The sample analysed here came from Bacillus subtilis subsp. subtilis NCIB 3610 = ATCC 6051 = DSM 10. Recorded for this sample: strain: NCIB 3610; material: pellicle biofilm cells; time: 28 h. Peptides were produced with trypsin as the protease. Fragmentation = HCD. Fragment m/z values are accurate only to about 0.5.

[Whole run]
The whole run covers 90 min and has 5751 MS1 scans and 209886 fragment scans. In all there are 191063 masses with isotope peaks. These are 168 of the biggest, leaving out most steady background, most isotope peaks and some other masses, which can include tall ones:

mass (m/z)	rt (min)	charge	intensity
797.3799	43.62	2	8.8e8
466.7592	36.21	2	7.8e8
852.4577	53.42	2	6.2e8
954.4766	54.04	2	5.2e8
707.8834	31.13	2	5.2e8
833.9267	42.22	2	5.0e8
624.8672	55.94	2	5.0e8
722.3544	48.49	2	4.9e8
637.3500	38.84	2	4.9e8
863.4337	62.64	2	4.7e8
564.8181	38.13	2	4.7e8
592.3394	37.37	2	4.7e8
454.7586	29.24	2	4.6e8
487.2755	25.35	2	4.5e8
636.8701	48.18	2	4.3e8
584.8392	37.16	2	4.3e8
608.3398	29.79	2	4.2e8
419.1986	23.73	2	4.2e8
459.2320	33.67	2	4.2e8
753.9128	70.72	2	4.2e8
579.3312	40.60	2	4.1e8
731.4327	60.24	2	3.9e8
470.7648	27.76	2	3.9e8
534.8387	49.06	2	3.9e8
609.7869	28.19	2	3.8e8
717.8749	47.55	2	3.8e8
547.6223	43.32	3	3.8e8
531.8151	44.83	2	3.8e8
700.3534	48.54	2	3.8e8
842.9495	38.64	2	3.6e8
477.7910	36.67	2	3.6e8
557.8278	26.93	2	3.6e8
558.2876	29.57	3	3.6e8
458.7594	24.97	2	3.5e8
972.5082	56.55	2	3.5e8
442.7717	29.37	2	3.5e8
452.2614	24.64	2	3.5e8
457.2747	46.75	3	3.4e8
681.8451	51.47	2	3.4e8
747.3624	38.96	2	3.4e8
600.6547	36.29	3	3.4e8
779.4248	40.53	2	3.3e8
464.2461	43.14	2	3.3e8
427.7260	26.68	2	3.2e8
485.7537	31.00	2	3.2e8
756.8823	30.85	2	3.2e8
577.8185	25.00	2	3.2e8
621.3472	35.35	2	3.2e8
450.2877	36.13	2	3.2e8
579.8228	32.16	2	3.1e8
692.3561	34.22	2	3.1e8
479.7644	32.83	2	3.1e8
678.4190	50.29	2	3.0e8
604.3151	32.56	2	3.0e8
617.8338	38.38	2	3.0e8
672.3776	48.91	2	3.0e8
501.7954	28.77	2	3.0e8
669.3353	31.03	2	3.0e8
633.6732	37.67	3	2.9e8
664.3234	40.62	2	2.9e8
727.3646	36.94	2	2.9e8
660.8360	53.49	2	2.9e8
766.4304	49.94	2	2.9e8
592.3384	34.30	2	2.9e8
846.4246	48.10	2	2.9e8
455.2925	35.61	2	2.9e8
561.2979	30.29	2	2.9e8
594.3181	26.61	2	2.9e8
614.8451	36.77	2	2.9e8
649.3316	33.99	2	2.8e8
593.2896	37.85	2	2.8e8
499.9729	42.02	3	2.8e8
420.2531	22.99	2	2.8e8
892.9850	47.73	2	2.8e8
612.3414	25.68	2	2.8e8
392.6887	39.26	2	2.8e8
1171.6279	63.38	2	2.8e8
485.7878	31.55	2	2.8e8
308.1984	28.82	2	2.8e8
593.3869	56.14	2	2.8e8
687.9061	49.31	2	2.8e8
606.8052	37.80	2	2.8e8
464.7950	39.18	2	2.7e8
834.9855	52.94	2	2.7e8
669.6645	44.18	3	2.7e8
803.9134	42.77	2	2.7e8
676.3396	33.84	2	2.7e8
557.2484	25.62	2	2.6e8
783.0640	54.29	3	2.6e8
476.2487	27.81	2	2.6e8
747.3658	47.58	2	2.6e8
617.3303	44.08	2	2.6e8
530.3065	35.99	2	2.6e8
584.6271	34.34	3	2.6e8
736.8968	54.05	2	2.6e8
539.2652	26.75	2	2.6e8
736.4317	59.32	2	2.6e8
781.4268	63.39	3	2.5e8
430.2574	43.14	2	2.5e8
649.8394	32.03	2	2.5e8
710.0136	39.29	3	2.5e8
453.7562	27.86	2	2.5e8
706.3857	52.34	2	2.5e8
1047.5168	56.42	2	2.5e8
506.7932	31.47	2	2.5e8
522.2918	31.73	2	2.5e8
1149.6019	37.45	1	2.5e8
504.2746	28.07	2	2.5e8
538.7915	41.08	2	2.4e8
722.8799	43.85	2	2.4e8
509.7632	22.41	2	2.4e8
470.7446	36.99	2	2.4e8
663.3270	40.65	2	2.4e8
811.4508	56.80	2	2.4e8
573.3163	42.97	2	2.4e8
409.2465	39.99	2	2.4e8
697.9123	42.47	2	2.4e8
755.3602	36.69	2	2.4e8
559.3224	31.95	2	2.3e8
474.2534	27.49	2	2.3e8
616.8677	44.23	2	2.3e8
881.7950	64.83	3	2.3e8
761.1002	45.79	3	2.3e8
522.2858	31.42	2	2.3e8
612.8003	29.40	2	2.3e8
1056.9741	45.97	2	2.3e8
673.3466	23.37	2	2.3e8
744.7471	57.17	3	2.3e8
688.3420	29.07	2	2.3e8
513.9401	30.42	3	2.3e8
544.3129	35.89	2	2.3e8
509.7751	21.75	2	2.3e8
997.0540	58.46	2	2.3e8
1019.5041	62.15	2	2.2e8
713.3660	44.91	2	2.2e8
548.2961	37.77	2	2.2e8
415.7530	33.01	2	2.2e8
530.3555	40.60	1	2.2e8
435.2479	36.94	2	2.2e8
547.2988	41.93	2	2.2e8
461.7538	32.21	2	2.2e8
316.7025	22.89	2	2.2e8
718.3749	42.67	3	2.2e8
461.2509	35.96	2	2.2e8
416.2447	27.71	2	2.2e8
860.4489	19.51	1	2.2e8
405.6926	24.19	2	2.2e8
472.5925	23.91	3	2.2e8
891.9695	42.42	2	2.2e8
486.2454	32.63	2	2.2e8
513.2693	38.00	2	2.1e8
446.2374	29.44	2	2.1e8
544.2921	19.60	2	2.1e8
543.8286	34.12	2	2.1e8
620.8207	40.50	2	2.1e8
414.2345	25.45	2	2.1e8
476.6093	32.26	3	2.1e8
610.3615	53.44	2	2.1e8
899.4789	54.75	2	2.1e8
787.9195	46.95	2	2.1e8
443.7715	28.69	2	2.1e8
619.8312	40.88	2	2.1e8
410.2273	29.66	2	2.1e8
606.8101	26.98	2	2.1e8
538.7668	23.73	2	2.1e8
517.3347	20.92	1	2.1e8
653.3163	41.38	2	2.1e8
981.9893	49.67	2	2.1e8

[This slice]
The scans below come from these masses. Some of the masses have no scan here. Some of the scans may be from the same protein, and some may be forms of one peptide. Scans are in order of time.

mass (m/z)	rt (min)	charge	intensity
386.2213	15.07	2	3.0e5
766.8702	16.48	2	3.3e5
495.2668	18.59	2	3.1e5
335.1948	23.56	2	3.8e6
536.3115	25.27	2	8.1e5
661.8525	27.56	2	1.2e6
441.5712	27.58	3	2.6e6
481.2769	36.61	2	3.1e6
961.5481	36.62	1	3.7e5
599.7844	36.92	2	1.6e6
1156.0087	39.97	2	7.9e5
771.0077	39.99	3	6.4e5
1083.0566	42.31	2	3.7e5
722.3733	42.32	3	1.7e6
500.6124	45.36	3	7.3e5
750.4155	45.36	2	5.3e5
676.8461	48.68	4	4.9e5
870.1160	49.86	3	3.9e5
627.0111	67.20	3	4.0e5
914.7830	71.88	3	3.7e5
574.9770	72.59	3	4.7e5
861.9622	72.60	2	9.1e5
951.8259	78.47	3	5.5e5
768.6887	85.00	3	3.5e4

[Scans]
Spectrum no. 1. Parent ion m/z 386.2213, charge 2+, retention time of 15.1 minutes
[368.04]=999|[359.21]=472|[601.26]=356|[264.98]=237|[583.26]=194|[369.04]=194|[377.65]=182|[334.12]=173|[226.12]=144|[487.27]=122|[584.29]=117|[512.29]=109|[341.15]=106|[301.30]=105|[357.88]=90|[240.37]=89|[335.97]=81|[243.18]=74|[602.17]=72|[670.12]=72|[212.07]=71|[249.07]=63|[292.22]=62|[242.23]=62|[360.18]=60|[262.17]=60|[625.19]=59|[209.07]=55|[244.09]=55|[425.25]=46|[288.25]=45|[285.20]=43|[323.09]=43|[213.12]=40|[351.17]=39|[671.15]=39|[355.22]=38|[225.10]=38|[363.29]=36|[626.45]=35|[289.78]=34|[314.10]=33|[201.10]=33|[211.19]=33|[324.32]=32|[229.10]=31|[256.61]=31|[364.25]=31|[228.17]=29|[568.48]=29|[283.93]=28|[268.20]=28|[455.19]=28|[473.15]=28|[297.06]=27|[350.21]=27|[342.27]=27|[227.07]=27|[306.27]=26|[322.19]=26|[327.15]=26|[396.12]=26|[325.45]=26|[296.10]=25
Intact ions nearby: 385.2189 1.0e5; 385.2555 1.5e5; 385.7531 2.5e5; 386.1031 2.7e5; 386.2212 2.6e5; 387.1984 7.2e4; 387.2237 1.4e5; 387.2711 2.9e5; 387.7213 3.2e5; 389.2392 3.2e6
Peaks accounted for: 262.17: y2 +DK, 359.21: y3 +P, 487.27: y4 +K, 601.26: y5 +N, 301.30: y5++, 357.88: y6++ +L, 285.20: b3 +GLN, 341.15: y3-H2O, 583.26: y5-H2O, 268.20: b3-NH3, 360.18: y3 isotope, 602.17: y5 isotope
Best candidate: GLNKPDK 0.98
Source protein: Polyketide synthase PksR (pksR, O31784)

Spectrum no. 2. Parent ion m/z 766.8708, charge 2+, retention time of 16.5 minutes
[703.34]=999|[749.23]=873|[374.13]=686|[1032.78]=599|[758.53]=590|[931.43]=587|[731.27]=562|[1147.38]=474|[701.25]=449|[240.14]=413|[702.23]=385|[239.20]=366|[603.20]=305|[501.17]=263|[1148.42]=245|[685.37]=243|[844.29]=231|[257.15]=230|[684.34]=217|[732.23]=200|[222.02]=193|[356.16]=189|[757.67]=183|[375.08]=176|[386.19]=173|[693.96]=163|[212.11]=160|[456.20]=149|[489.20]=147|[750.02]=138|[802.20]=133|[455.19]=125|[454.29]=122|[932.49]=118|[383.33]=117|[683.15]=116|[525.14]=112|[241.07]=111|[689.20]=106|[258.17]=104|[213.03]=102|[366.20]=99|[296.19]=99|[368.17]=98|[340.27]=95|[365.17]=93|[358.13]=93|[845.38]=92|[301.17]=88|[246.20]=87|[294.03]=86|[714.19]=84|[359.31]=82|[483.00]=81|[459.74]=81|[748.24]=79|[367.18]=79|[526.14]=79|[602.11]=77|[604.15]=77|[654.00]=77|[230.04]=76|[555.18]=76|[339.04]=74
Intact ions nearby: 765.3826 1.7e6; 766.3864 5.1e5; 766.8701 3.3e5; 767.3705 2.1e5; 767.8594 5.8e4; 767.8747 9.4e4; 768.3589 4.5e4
Peaks accounted for: 246.20: y2 +AR, 374.13: y3 +Q, 489.20: y4 +D, 603.20: y5 +N, 731.27: y6 +Q, 366.20: y6++, 844.29: y7 +L, 931.43: y8 +S, 1147.38: y10 +DT, 257.15: b2 +KQ, 386.19: b3 +E, 501.17: b4 +D, 602.11: b5 +T, 689.20: b6 +S, 802.20: b7 +L, 356.16: y3-H2O, 240.14: b2-NH3, 368.17: b3-H2O, 358.13: a3, 757.67: p-H2O++, 375.08: y3 isotope, 604.15: y5 isotope, 732.23: y6 isotope, 845.38: y7 isotope, 932.49: y8 isotope, 1148.42: y10 isotope
Best candidate: KQEDTSLQNDQAR 0.99
Source protein: Polyketide synthase PksR (pksR, O31784)

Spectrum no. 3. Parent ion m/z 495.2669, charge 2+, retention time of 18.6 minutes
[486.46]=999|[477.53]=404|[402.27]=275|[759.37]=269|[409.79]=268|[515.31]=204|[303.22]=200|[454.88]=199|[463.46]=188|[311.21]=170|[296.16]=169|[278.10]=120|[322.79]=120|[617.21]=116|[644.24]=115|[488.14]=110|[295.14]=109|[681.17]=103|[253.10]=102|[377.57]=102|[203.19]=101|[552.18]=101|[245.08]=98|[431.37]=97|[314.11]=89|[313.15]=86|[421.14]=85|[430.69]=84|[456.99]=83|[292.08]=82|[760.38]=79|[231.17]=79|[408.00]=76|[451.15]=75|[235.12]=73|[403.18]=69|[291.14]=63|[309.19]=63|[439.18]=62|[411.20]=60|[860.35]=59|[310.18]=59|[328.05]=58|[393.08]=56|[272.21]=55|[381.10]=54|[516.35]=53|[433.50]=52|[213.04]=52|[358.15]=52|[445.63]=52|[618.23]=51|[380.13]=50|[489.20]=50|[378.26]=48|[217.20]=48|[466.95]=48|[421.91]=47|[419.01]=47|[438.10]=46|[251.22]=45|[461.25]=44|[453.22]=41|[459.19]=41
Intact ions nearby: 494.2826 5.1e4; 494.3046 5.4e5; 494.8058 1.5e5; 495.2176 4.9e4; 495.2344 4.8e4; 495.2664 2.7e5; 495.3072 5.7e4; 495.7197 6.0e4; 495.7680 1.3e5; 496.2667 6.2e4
Peaks accounted for: 303.22: y2 +KR, 402.27: y3 +V, 515.31: y4 +L, 644.24: y5 +E, 322.79: y5++, 759.37: y6 +D, 380.13: y6++, 860.35: y7 +T, 430.69: y7++, 231.17: b2 +ET, 213.04: b2-H2O, 328.05: b3-H2O, 203.19: a2, 486.46: p-H2O++, 403.18: y3 isotope, 516.35: y4 isotope, 760.38: y6 isotope
Best candidate: ETDELVKR 0.99
Source protein: Polyketide synthase PksR (pksR, O31784)

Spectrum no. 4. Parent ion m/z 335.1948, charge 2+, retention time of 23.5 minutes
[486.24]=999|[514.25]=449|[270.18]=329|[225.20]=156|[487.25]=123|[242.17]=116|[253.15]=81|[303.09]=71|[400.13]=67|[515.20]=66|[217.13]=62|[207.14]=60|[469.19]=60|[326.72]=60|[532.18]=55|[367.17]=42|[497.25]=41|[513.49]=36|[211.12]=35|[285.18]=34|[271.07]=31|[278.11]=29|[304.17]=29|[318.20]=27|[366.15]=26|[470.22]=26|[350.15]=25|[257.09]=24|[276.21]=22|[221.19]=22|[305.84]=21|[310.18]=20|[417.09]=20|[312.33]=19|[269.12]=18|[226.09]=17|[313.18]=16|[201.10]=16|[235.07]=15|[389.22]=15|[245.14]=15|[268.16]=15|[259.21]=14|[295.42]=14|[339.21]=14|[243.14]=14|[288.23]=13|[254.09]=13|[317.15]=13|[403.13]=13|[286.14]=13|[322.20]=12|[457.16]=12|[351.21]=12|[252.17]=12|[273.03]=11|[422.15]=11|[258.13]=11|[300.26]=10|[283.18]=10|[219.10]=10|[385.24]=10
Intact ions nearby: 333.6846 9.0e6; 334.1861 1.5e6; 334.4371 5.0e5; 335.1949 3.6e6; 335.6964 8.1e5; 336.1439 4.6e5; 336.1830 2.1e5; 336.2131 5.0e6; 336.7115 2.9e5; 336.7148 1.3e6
Peaks accounted for: no assignments
Best candidate: unidentified

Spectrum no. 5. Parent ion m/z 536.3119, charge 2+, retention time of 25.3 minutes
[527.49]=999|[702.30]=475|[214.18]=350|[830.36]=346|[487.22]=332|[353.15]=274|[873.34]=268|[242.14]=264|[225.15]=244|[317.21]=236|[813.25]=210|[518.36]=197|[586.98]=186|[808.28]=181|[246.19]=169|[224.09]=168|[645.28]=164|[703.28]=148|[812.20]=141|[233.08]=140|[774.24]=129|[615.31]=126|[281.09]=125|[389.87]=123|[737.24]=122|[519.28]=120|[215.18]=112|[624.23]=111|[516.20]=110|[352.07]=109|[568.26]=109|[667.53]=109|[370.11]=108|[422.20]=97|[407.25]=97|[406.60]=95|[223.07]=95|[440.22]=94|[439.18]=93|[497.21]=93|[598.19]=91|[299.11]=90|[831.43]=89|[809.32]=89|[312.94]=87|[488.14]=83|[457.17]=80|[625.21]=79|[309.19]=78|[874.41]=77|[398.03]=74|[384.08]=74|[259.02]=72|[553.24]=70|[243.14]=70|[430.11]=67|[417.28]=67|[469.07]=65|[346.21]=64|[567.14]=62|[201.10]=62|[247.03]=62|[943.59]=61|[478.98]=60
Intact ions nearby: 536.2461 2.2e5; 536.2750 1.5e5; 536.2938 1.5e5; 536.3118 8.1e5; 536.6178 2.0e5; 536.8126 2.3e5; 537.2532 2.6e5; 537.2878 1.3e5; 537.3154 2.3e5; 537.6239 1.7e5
Peaks accounted for: 246.19: y2 +VK, 317.21: y3 +A, 430.11: y4 +L, 487.22: y5 +G, 615.31: y6 +Q, 702.30: y7 +S, 830.36: y8 +Q, 943.59: y9 +L, 242.14: b2 +QL, 370.11: b3 +Q, 457.17: b4 +S, 299.11: y3-H2O, 224.09: b2-H2O, 225.15: b2-NH3, 352.07: b3-H2O, 353.15: b3-NH3, 439.18: b4-H2O, 440.22: b4-NH3, 567.14: b5-H2O, 568.26: b5-NH3, 624.23: b6-H2O, 737.24: b7-H2O, 808.28: b8-H2O, 214.18: a2, 527.49: p-H2O++, 488.14: y5 isotope, 703.28: y7 isotope, 831.43: y8 isotope
Best candidate: QLQSQGLAVK 0.99
Source protein: Polyketide synthase PksR (pksR, O31784)

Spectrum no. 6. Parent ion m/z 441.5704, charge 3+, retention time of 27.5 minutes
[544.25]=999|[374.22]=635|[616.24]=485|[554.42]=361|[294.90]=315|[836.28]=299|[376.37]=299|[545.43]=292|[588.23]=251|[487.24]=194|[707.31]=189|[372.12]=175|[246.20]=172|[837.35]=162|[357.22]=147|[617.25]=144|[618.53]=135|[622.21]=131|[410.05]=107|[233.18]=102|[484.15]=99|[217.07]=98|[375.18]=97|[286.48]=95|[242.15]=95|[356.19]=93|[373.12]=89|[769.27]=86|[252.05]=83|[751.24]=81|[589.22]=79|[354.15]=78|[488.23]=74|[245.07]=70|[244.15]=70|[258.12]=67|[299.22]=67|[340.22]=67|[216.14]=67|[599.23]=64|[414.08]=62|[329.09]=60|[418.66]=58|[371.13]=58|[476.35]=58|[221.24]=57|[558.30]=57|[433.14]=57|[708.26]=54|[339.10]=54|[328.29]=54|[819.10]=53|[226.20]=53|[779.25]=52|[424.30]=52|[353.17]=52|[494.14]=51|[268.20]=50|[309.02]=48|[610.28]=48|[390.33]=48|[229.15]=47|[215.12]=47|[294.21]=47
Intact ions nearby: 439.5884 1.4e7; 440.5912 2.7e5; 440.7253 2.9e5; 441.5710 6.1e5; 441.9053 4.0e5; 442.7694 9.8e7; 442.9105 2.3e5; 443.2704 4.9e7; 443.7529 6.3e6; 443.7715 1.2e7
Peaks accounted for: 246.20: y2 +AR, 374.22: y3 +Q, 487.24: y4 +I, 544.25: y5 +G, 707.31: y6 +Y, 476.35: y8++ +PF, 554.42: y9++ +R, 618.53: y10++ +Q, 216.14: b2 +SQ, 372.12: b3 +R, 616.24: b5 +PF, 779.25: b6 +Y, 390.33: b6++, 836.28: b7 +G, 356.19: y3-H2O, 599.23: b5-NH3, 375.18: y3 isotope, 488.23: y4 isotope, 545.43: y5 isotope, 617.25: b5 isotope, 708.26: y6 isotope, 837.35: b7 isotope
Best candidate: SQRPFYGIQAR 0.99
Source protein: Polyketide synthase PksR (pksR, O31784)

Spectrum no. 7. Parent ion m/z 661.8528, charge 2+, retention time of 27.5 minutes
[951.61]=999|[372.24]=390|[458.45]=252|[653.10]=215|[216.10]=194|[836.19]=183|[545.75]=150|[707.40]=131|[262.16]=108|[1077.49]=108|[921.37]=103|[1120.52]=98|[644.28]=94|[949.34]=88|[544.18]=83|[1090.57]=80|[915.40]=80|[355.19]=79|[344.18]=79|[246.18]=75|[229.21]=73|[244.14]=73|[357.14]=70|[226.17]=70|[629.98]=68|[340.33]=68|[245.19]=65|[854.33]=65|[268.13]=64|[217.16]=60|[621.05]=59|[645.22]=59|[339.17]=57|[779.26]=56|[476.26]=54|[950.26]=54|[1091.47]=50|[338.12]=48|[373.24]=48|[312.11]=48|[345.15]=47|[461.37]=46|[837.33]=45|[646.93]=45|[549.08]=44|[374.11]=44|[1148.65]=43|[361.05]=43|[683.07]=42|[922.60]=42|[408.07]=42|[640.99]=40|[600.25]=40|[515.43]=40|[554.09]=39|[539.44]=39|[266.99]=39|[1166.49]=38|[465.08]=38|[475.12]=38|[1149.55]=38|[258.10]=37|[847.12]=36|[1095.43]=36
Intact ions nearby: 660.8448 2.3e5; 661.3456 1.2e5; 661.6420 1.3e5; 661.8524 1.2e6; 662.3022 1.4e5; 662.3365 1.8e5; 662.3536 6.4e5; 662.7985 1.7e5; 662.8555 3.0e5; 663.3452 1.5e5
Same neutral mass as scan 6, at another charge and at about the same time. Shared peaks include that scan's b2, b3, b6, b7, y2, y5 and y6.
Peaks accounted for: 246.18: y2 +AR, 544.18: y5 +GIQ, 707.40: y6 +Y, 854.33: y7 +F, 951.61: y8 +P, 216.10: b2 +SQ, 372.24: b3 +R, 779.26: b6 +PFY, 836.19: b7 +G, 949.34: b8 +I, 1077.49: b9 +Q, 1148.65: b10 +A, 229.21: y2-NH3, 357.14: y3-NH3, 1090.57: y9-NH3, 355.19: b3-NH3, 344.18: a3, 1120.52: a10, 653.10: p-H2O++, 373.24: b3 isotope, 950.26: b8 isotope, 1091.47: y9-NH3 isotope, 1149.55: b10 isotope
Best candidate: SQRPFYGIQAR 0.99
Source protein: Polyketide synthase PksR (pksR, O31784)

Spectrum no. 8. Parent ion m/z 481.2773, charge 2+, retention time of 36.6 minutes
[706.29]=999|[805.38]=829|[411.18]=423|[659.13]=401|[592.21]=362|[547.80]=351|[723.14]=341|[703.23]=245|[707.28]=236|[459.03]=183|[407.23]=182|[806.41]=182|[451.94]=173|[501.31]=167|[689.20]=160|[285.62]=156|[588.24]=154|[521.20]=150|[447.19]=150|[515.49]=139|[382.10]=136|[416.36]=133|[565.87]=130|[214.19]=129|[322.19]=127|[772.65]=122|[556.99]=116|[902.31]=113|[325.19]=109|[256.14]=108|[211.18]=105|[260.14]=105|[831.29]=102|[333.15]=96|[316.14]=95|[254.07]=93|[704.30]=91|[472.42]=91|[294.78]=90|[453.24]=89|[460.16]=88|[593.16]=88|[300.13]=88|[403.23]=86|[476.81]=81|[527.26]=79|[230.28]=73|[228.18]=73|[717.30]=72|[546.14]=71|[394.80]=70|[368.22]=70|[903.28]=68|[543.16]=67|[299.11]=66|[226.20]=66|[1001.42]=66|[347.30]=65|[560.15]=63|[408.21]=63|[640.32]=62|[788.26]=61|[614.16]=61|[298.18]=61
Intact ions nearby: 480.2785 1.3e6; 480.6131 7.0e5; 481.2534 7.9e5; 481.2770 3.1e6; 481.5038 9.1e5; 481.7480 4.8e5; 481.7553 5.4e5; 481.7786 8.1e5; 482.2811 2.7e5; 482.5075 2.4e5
Peaks accounted for: 260.14: y2 +LK, 407.23: y3 +F, 521.20: y4 +N, 592.21: y5 +A, 706.29: y6 +N, 805.38: y7 +V, 403.23: y7++, 256.14: b3 +GVV, 788.26: y7-NH3, 228.18: a3, 527.26: a6, 472.42: p-H2O++, 408.21: y3 isotope, 593.16: y5 isotope, 707.28: y6 isotope, 806.41: y7 isotope
Best candidate: GVVNANFLK 0.99
Source protein: Polyketide synthase PksR (pksR, O31784)

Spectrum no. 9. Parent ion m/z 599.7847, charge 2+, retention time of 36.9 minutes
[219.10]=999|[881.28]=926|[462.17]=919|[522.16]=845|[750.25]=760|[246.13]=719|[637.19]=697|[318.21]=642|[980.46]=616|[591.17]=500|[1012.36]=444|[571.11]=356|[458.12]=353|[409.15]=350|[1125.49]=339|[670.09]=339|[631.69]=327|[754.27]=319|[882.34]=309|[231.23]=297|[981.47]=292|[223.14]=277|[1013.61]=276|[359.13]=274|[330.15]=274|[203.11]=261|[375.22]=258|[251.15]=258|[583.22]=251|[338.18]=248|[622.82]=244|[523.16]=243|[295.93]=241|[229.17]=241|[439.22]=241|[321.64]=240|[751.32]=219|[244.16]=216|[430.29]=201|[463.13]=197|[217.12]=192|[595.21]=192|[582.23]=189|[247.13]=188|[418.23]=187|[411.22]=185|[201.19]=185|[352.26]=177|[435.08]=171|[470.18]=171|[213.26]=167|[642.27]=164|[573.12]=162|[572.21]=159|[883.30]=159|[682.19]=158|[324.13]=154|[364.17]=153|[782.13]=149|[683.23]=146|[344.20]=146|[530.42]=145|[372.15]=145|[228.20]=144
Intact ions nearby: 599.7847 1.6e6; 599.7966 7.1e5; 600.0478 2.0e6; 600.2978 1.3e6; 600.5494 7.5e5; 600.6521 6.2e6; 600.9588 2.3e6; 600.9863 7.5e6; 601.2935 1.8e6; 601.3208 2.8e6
Peaks accounted for: 338.18: y2 +YR, 435.08: y3 +P, 522.16: y4 +S, 637.19: y5 +D, 750.25: y6 +I, 881.28: y7 +M, 980.46: y8 +V, 219.10: b2 +SM, 318.21: b3 +V, 591.17: p-H2O++, 523.16: y4 isotope, 751.32: y6 isotope, 882.34: y7 isotope, 981.47: y8 isotope
Best candidate: SMVMIDSPYR 0.99
Source protein: Polyketide synthase PksR (pksR, O31784)

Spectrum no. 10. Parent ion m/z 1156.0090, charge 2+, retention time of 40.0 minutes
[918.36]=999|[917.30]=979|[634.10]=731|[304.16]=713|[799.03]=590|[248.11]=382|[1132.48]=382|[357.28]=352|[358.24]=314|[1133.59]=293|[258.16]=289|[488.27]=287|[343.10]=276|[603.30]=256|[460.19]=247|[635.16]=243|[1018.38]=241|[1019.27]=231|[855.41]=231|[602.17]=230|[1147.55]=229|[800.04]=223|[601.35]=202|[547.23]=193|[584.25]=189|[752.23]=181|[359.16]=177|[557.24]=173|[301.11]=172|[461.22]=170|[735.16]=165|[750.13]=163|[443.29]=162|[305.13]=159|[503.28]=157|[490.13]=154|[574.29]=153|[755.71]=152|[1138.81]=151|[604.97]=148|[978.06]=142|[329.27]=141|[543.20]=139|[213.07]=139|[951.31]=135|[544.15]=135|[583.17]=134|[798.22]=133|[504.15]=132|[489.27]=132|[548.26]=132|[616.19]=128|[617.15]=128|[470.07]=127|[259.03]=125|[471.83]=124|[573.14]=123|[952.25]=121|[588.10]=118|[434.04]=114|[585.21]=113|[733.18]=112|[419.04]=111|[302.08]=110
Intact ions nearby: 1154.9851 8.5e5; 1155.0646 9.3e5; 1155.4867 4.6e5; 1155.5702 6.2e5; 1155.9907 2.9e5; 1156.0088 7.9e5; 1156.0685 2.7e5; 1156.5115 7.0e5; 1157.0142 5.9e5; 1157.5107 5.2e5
Peaks accounted for: 304.16: y2 +ER, 419.04: y3 +D, 547.23: y4 +Q, 634.10: y5 +S, 733.18: y6 +V, 917.30: y8 +PS, 1018.38: y9 +T, 1132.48: y10 +N, 248.11: b2 +SC[Carbamidomethyl], 434.04: b3 +W, 752.23: b6 +NGF, 951.31: b8 +QA, 616.19: y5-H2O, 588.10: b5-NH3, 735.16: b6-NH3, 635.16: y5 isotope, 1133.59: y10 isotope
Best candidate: SC[Carbamidomethyl]WNGFQAVENTPSVSQDER 0.99
Source protein: Polyketide synthase PksR (pksR, O31784)

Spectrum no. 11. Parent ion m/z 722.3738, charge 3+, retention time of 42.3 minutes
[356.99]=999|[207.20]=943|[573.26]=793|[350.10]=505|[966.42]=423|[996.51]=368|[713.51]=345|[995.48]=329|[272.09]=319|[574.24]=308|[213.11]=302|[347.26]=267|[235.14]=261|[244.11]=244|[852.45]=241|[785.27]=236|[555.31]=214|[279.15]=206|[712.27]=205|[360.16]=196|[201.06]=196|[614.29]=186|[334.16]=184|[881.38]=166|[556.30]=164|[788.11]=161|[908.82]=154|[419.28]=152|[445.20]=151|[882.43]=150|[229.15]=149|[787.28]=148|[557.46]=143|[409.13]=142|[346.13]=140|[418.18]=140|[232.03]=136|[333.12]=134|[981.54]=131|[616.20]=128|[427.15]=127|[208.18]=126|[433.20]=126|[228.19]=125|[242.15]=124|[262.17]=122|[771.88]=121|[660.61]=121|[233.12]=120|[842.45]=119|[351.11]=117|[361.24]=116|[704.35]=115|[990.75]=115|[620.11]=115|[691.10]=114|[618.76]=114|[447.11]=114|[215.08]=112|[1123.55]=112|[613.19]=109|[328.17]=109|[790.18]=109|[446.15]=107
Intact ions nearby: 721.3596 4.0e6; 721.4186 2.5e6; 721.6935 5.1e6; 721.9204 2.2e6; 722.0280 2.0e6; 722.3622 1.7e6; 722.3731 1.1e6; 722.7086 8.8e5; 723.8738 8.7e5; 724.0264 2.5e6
Peaks accounted for: 347.26: y3 +TVK, 573.26: y5 +PE, 785.27: y7 +PD, 995.48: y9 +PL, 1123.55: y10 +K, 852.45: y15++, 966.42: y17++ +DL, 235.14: b2 +AY, 350.10: b3 +D, 691.10: b12++, 229.15: y2-NH3, 555.31: y5-H2O, 881.38: y8-NH3, 445.20: b4-H2O, 207.20: a2, 351.11: b3 isotope, 574.24: y5 isotope
Best candidate: AYDLESYTVKPLPDPETVK 0.99
Source protein: Polyketide synthase PksR (pksR, O31784)

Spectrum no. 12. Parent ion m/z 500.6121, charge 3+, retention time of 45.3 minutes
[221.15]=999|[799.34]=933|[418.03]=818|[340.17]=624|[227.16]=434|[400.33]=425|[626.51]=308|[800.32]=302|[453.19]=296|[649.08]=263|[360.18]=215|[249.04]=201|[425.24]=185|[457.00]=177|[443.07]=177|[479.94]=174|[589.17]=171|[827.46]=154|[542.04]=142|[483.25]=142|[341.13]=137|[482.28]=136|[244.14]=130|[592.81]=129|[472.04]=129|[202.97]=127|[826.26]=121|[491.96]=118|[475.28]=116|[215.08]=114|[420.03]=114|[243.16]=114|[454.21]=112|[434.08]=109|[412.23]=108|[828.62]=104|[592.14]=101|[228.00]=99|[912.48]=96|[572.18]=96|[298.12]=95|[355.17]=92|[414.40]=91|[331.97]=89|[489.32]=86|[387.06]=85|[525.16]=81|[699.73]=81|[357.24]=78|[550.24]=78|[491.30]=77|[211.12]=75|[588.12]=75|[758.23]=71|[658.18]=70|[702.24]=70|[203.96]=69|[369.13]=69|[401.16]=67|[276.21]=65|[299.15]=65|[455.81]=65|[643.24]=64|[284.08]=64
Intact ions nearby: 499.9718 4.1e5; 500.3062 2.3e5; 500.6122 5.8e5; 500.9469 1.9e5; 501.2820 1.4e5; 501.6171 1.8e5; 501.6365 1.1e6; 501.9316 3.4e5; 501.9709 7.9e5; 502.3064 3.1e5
Peaks accounted for: 360.18: y3 +GKR, 589.17: y5 +ND, 702.24: y6 +L, 799.34: y7 +P, 400.33: y7++, 912.48: y8 +I, 626.51: y11++ +PEL, 418.03: y11+++, 699.73: y12++ +F, 249.04: b2 +TF, 588.12: b5 +PEL, 572.18: y5-NH3, 221.15: a2, 475.28: y4 or b4, 800.32: y7 isotope
Best candidate: TFPELIPLNDGKR 0.99
Source protein: Polyketide synthase PksR (pksR, O31784)

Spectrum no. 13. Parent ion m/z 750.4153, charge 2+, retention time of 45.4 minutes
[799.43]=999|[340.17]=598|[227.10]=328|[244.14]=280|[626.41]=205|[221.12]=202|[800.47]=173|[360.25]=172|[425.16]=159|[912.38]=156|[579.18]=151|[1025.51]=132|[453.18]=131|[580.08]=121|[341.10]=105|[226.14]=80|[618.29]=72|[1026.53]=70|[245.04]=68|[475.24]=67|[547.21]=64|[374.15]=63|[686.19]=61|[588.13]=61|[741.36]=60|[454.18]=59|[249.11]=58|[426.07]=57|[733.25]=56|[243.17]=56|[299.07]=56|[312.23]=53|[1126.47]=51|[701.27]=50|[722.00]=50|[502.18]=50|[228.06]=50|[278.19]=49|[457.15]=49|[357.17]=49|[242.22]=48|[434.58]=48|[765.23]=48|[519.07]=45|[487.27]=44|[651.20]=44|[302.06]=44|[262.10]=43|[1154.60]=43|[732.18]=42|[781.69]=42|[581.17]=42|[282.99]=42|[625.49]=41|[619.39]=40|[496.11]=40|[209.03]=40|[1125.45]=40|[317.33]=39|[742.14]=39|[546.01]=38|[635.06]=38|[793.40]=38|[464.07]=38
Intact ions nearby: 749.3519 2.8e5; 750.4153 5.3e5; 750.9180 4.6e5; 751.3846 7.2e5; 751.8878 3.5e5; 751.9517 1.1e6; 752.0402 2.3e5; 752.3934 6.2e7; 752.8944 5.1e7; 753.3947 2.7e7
Same neutral mass as scan 12, in a different charge state and at about the same time. Recurring here: that scan's b2, b5, y3, y7, y8 and y11++.
Peaks accounted for: 360.25: y3 +GKR, 799.43: y7, 912.38: y8 +I, 1154.60: y10 +EL, 626.41: y11++ +P, 249.11: b2 +TF, 588.13: b5 +PEL, 701.27: b6 +I, 221.12: a2, 1025.51: y9 or b9, 800.47: y7 isotope
Best candidate: TFPELIPLNDGKR 0.99
Source protein: Polyketide synthase PksR (pksR, O31784)

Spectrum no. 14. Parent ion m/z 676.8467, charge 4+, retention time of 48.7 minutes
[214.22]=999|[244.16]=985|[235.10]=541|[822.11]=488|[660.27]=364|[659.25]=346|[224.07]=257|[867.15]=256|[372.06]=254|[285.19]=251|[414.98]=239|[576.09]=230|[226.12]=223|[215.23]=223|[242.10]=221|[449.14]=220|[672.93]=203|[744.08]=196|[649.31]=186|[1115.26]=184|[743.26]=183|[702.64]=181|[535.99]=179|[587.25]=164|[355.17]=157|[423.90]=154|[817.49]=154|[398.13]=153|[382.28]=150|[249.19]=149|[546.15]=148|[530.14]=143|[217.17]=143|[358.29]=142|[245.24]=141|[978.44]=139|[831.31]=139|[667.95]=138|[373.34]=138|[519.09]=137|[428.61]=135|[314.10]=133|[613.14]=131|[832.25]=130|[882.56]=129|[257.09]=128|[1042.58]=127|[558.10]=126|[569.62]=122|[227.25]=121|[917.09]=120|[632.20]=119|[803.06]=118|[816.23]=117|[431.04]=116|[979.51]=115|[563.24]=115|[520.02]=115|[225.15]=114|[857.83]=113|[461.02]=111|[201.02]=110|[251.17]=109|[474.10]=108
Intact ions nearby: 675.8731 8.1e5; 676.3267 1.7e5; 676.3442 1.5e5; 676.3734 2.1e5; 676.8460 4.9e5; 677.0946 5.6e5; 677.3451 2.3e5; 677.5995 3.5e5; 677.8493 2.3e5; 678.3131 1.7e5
Peaks accounted for: 244.16: y2 +PK, 373.34: y3 +E, 474.10: y4 +T, 587.25: y5 +L, 831.31: y7 +MI, 978.44: y8 +F, 659.25: y11++ +SNH, 702.64: y12++ +S, 867.15: y15++ +DVD, 822.11: y21+++, 242.10: b2 +QI, 226.12: y2-H2O, 355.17: y3-H2O, 224.07: b2-H2O, 743.26: b6-NH3, 214.22: a2
Best candidate: QIPHFHLVDVDSSNHFMILTEPK 0.99
Source protein: Polyketide synthase PksR (pksR, O31784)

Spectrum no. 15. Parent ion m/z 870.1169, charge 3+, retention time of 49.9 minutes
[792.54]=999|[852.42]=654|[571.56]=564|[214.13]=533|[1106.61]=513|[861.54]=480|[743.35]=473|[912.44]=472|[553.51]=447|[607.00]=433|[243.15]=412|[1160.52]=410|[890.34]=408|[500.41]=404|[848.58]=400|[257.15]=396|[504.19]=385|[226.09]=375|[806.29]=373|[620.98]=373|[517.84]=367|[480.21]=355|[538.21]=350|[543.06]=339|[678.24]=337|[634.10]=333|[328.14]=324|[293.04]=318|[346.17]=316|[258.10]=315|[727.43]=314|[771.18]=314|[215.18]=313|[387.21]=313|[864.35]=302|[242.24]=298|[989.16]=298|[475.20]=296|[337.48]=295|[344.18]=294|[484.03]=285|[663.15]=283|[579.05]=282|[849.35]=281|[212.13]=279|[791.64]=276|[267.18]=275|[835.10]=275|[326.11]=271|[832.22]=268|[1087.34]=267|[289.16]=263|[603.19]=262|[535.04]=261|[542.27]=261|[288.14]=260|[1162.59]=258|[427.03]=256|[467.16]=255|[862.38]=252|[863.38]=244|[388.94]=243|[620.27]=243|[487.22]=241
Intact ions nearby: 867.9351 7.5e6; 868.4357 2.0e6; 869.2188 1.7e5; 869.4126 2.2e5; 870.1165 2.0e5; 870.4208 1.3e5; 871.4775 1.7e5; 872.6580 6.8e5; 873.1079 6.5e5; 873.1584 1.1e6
Peaks accounted for: 346.17: y3 +AQK, 912.44: y7, 214.13: b2 +GR, 743.35: b6, 890.34: b7 +F, 620.98: b11++, 678.24: b13++ +GG, 727.43: b14++ +V, 848.58: b16++ +EI, 663.15: b18+++ +YQ, 257.15: y2-H2O, 328.14: y3-H2O, 475.20: y4-H2O, 603.19: y5-H2O
Best candidate: GRPVFWFHGGVGGVEIYQQFAQK via the M+1 peak 0.99
Source protein: Polyketide synthase PksR (pksR, O31784)

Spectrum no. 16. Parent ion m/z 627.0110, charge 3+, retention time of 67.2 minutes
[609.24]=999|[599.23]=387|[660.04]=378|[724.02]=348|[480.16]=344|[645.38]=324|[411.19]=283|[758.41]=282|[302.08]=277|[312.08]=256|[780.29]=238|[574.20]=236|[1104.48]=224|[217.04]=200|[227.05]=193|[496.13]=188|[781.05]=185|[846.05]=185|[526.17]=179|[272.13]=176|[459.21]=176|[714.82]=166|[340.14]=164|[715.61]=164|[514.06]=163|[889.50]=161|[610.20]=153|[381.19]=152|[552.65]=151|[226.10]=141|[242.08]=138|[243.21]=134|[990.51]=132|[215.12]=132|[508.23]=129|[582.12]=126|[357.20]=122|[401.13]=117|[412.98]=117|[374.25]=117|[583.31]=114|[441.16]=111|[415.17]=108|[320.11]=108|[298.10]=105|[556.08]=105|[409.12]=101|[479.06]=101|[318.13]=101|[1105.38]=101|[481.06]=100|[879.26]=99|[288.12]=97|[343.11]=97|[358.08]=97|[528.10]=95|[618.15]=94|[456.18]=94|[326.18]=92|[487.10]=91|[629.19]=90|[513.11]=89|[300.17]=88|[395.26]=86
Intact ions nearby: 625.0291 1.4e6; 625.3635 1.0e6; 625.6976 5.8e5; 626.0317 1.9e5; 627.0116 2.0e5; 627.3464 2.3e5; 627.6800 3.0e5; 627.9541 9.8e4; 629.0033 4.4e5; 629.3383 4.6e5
Peaks accounted for: 374.25: y3 +AKR, 574.20: y5 +SI, 645.38: y6 +A, 758.41: y7 +L, 1104.48: y10 +NTM, 609.24: y11++ +I, 660.04: y12++ +T, 724.02: y13++ +Q, 846.05: y15++ +ML, 320.11: b3 +TSM, 302.08: b3-H2O, 415.17: b4-H2O, 496.13: y9++ or b9++, 990.51: y9 or b9, 1105.38: y10 isotope
Best candidate: TSMLQTINTMLASIAKR 0.99
Source protein: Polyketide synthase PksR (pksR, O31784)

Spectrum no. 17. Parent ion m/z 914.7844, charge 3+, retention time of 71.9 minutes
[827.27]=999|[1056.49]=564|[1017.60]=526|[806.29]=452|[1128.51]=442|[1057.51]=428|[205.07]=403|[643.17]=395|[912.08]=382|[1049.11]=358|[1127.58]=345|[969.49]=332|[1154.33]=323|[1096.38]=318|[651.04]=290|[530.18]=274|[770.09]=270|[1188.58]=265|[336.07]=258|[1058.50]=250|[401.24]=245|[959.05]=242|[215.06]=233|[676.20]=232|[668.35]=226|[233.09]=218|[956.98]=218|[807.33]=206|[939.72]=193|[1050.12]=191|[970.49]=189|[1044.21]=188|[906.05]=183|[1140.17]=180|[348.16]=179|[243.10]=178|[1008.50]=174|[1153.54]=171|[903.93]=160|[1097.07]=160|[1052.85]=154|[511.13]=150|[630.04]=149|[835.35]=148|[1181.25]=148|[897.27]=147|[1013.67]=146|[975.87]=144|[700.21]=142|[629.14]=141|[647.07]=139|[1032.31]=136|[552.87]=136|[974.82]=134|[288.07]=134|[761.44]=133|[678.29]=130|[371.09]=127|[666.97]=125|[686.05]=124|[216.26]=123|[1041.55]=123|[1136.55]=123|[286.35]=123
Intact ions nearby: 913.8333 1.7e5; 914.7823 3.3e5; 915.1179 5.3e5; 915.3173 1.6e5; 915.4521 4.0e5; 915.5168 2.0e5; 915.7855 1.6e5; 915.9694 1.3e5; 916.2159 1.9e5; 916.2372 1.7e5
Peaks accounted for: 288.07: y2 +IR, 401.24: y3 +I, 530.18: y4 +E, 643.17: y5 +I, 806.29: y6 +Y, 969.49: y7 +Y, 1056.49: y8 +S, 1127.58: y9 +A, 912.08: y15++, 1153.54: y20++, 205.07: b2 +GF, 336.07: b3 +M, 1041.55: b19-H2O++, 1096.38: y19++ or b11-H2O, 970.49: y7 isotope
Best candidate: GFMTDSAPLHGIEQMASYYIEIIR 0.99
Source protein: Polyketide synthase PksR (pksR, O31784)

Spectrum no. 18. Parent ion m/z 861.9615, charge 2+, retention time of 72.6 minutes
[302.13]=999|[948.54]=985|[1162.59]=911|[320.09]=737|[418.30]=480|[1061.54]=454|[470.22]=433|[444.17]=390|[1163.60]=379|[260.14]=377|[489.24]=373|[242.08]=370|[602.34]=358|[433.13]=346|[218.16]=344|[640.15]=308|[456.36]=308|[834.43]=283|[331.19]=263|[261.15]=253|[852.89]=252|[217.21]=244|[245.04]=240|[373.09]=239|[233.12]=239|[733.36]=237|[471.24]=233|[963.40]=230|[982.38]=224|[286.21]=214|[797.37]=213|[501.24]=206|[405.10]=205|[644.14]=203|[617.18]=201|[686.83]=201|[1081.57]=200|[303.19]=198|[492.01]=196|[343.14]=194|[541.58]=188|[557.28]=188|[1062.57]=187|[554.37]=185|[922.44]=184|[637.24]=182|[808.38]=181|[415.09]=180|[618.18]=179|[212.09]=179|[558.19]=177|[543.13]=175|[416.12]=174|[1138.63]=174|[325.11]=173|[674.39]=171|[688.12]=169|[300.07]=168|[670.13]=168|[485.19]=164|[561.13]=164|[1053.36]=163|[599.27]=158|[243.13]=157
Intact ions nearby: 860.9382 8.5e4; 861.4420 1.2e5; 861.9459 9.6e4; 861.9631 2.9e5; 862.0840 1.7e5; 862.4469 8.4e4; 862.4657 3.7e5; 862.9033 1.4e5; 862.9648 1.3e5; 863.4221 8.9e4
Against scan 16, the neutral mass is about 156.10 Da lighter. Recurring here: scan 16's b3. Moved by the same mass: that scan's y3 to 218.16 (y2 here), y5 to 418.30 (y4 here), y6 to 489.24 (y5 here), y7 to 602.34 (y6 here), y10 to 948.54 (y9 here).
Peaks accounted for: 218.16: y2 +AK, 331.19: y3 +I, 418.30: y4 +S, 489.24: y5 +A, 602.34: y6 +L, 733.36: y7 +M, 834.43: y8 +T, 948.54: y9 +N, 1061.54: y10 +I, 1162.59: y11 +T, 320.09: b3 +TSM, 433.13: b4 +L, 561.13: b5 +Q, 302.13: b3-H2O, 415.09: b4-H2O, 543.13: b5-H2O, 405.10: a4, 852.89: p-H2O++, 1062.57: y10 isotope, 1163.60: y11 isotope
Best candidate: TSMLQTINTMLASIAK 0.99
Source protein: Polyketide synthase PksR (pksR, O31784)

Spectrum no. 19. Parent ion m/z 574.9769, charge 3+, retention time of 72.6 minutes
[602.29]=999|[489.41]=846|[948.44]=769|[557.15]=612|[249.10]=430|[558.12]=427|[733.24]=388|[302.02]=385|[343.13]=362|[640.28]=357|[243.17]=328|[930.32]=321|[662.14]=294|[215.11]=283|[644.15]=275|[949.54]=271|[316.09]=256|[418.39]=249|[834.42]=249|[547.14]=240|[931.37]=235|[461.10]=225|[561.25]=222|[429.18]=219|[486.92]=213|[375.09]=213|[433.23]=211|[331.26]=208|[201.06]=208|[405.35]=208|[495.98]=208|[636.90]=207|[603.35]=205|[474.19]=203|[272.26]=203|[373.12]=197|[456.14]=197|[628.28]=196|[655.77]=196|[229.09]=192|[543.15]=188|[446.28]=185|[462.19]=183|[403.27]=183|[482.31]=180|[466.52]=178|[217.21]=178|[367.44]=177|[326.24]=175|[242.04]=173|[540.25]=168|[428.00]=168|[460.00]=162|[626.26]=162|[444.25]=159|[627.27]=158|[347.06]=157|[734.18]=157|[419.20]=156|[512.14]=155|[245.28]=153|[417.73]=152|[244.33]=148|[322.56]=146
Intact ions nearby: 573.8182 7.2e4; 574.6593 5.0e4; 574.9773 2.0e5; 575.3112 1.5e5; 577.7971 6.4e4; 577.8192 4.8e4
The same neutral mass as scan 18, in a different charge state and at about the same time. Shared peaks include that scan's b4, y3, y5, y6, y7, y8 and y9.
Peaks accounted for: 331.26: y3 +IAK, 489.41: y5 +AS, 602.29: y6 +L, 733.24: y7 +M, 834.42: y8 +T, 417.73: y8++, 948.44: y9 +N, 433.23: b4, 662.14: b6 +QT, 495.98: b9++ +INT, 543.15: b5-H2O, 302.02: b3-H2O or y6++, 561.25: b5 or b10++, 603.35: y6 isotope, 734.18: y7 isotope, 949.54: y9 isotope
Best candidate: TSMLQTINTMLASIAK 0.99
Source protein: Polyketide synthase PksR (pksR, O31784)

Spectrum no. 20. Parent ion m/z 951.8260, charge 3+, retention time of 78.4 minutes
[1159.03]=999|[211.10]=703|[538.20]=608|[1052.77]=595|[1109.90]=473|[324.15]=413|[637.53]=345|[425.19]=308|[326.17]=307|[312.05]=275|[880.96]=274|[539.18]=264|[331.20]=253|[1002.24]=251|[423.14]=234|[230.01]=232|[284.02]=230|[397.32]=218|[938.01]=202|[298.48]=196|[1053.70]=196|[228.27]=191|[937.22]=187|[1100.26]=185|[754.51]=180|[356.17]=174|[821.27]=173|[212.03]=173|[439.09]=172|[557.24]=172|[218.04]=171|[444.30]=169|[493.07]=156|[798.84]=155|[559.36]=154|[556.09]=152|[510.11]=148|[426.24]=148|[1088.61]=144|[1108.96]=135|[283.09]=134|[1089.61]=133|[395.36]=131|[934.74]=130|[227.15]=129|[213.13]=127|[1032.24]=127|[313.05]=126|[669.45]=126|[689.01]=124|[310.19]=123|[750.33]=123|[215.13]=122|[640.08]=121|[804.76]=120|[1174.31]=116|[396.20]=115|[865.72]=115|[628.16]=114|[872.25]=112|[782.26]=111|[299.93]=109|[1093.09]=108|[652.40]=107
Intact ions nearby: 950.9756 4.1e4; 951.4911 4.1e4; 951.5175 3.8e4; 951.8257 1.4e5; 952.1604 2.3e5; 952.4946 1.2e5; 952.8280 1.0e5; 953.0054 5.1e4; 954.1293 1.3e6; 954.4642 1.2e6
Peaks accounted for: 218.04: y2 +AK, 331.20: y3 +I, 444.30: y4 +L, 559.36: y5 +D, 821.27: y7 +MM, 880.96: y15++, 1002.24: y17++ +EL, 1052.77: y18++ +T, 1108.96: y19++ +L, 1159.03: y20++ +V, 215.13: b2 +VD, 312.05: b3 +P, 425.19: b4 +L, 538.20: b5 +I, 637.53: b6 +V, 750.33: b7 +L, 284.02: a3, 539.18: b5 isotope
Best candidate: VDPLIVLTELQAC[Carbamidomethyl]HTVQDMMDLIAK 0.99
Source protein: Polyketide synthase PksR (pksR, O31784)

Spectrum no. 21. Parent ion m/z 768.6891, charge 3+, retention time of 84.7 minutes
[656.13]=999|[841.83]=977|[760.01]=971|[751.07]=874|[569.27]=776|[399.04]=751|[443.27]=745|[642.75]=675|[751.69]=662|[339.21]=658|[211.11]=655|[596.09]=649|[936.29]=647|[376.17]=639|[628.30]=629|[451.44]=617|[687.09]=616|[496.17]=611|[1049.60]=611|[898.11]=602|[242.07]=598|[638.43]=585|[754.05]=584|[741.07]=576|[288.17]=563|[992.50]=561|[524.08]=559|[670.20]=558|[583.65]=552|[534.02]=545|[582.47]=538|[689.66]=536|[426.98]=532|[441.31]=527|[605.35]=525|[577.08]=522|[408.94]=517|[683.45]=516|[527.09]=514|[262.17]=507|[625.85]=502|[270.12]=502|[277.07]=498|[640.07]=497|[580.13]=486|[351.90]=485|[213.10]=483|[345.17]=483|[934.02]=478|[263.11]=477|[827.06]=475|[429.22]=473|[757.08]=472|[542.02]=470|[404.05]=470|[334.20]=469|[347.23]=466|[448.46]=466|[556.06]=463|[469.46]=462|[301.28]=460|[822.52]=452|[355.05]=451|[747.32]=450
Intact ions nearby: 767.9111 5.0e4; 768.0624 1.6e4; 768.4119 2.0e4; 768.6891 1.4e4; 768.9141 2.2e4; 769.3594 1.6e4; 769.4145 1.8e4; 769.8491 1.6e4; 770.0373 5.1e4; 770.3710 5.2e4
Peaks accounted for: no assignments
Best candidate: not identified

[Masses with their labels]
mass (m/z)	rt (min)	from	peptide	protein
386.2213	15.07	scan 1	GLNKPDK	pksR
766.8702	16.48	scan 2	KQEDTSLQNDQAR	pksR
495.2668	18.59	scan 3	ETDELVKR	pksR
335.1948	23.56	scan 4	unassigned	-
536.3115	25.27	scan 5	QLQSQGLAVK	pksR
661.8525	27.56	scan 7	SQRPFYGIQAR	pksR
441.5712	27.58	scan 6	SQRPFYGIQAR	pksR
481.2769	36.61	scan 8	GVVNANFLK	pksR
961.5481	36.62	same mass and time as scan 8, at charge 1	GVVNANFLK	pksR
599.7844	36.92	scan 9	SMVMIDSPYR	pksR
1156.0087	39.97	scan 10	SC[Carbamidomethyl]WNGFQAVENTPSVSQDER	pksR
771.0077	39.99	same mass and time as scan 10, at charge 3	SC[Carbamidomethyl]WNGFQAVENTPSVSQDER	pksR
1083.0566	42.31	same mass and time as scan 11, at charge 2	AYDLESYTVKPLPDPETVK	pksR
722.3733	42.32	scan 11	AYDLESYTVKPLPDPETVK	pksR
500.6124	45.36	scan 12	TFPELIPLNDGKR	pksR
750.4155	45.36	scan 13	TFPELIPLNDGKR	pksR
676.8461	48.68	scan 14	QIPHFHLVDVDSSNHFMILTEPK	pksR
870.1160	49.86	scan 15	GRPVFWFHGGVGGVEIYQQFAQK via the M+1 peak	pksR
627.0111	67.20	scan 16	TSMLQTINTMLASIAKR	pksR
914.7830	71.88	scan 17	GFMTDSAPLHGIEQMASYYIEIIR	pksR
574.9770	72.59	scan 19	TSMLQTINTMLASIAK	pksR
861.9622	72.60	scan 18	TSMLQTINTMLASIAK	pksR
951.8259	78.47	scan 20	VDPLIVLTELQAC[Carbamidomethyl]HTVQDMMDLIAK	pksR
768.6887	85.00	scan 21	unassigned	-

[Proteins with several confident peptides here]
- Scans 1, 2, 3, 5, 6, 7, 8, 9, 10, 11, 12, 13, 14, 15, 16, 17, 18, 19 and 20: 16 peptides of Polyketide synthase PksR (pksR, O31784). These scans cover residues 2115-2134, 2182-2290, 2316-2335, 2347-2363, 2397-2403, 2418-2436, 2476-2498, 2515-2523 and 2536-2543 of its 2543 residues.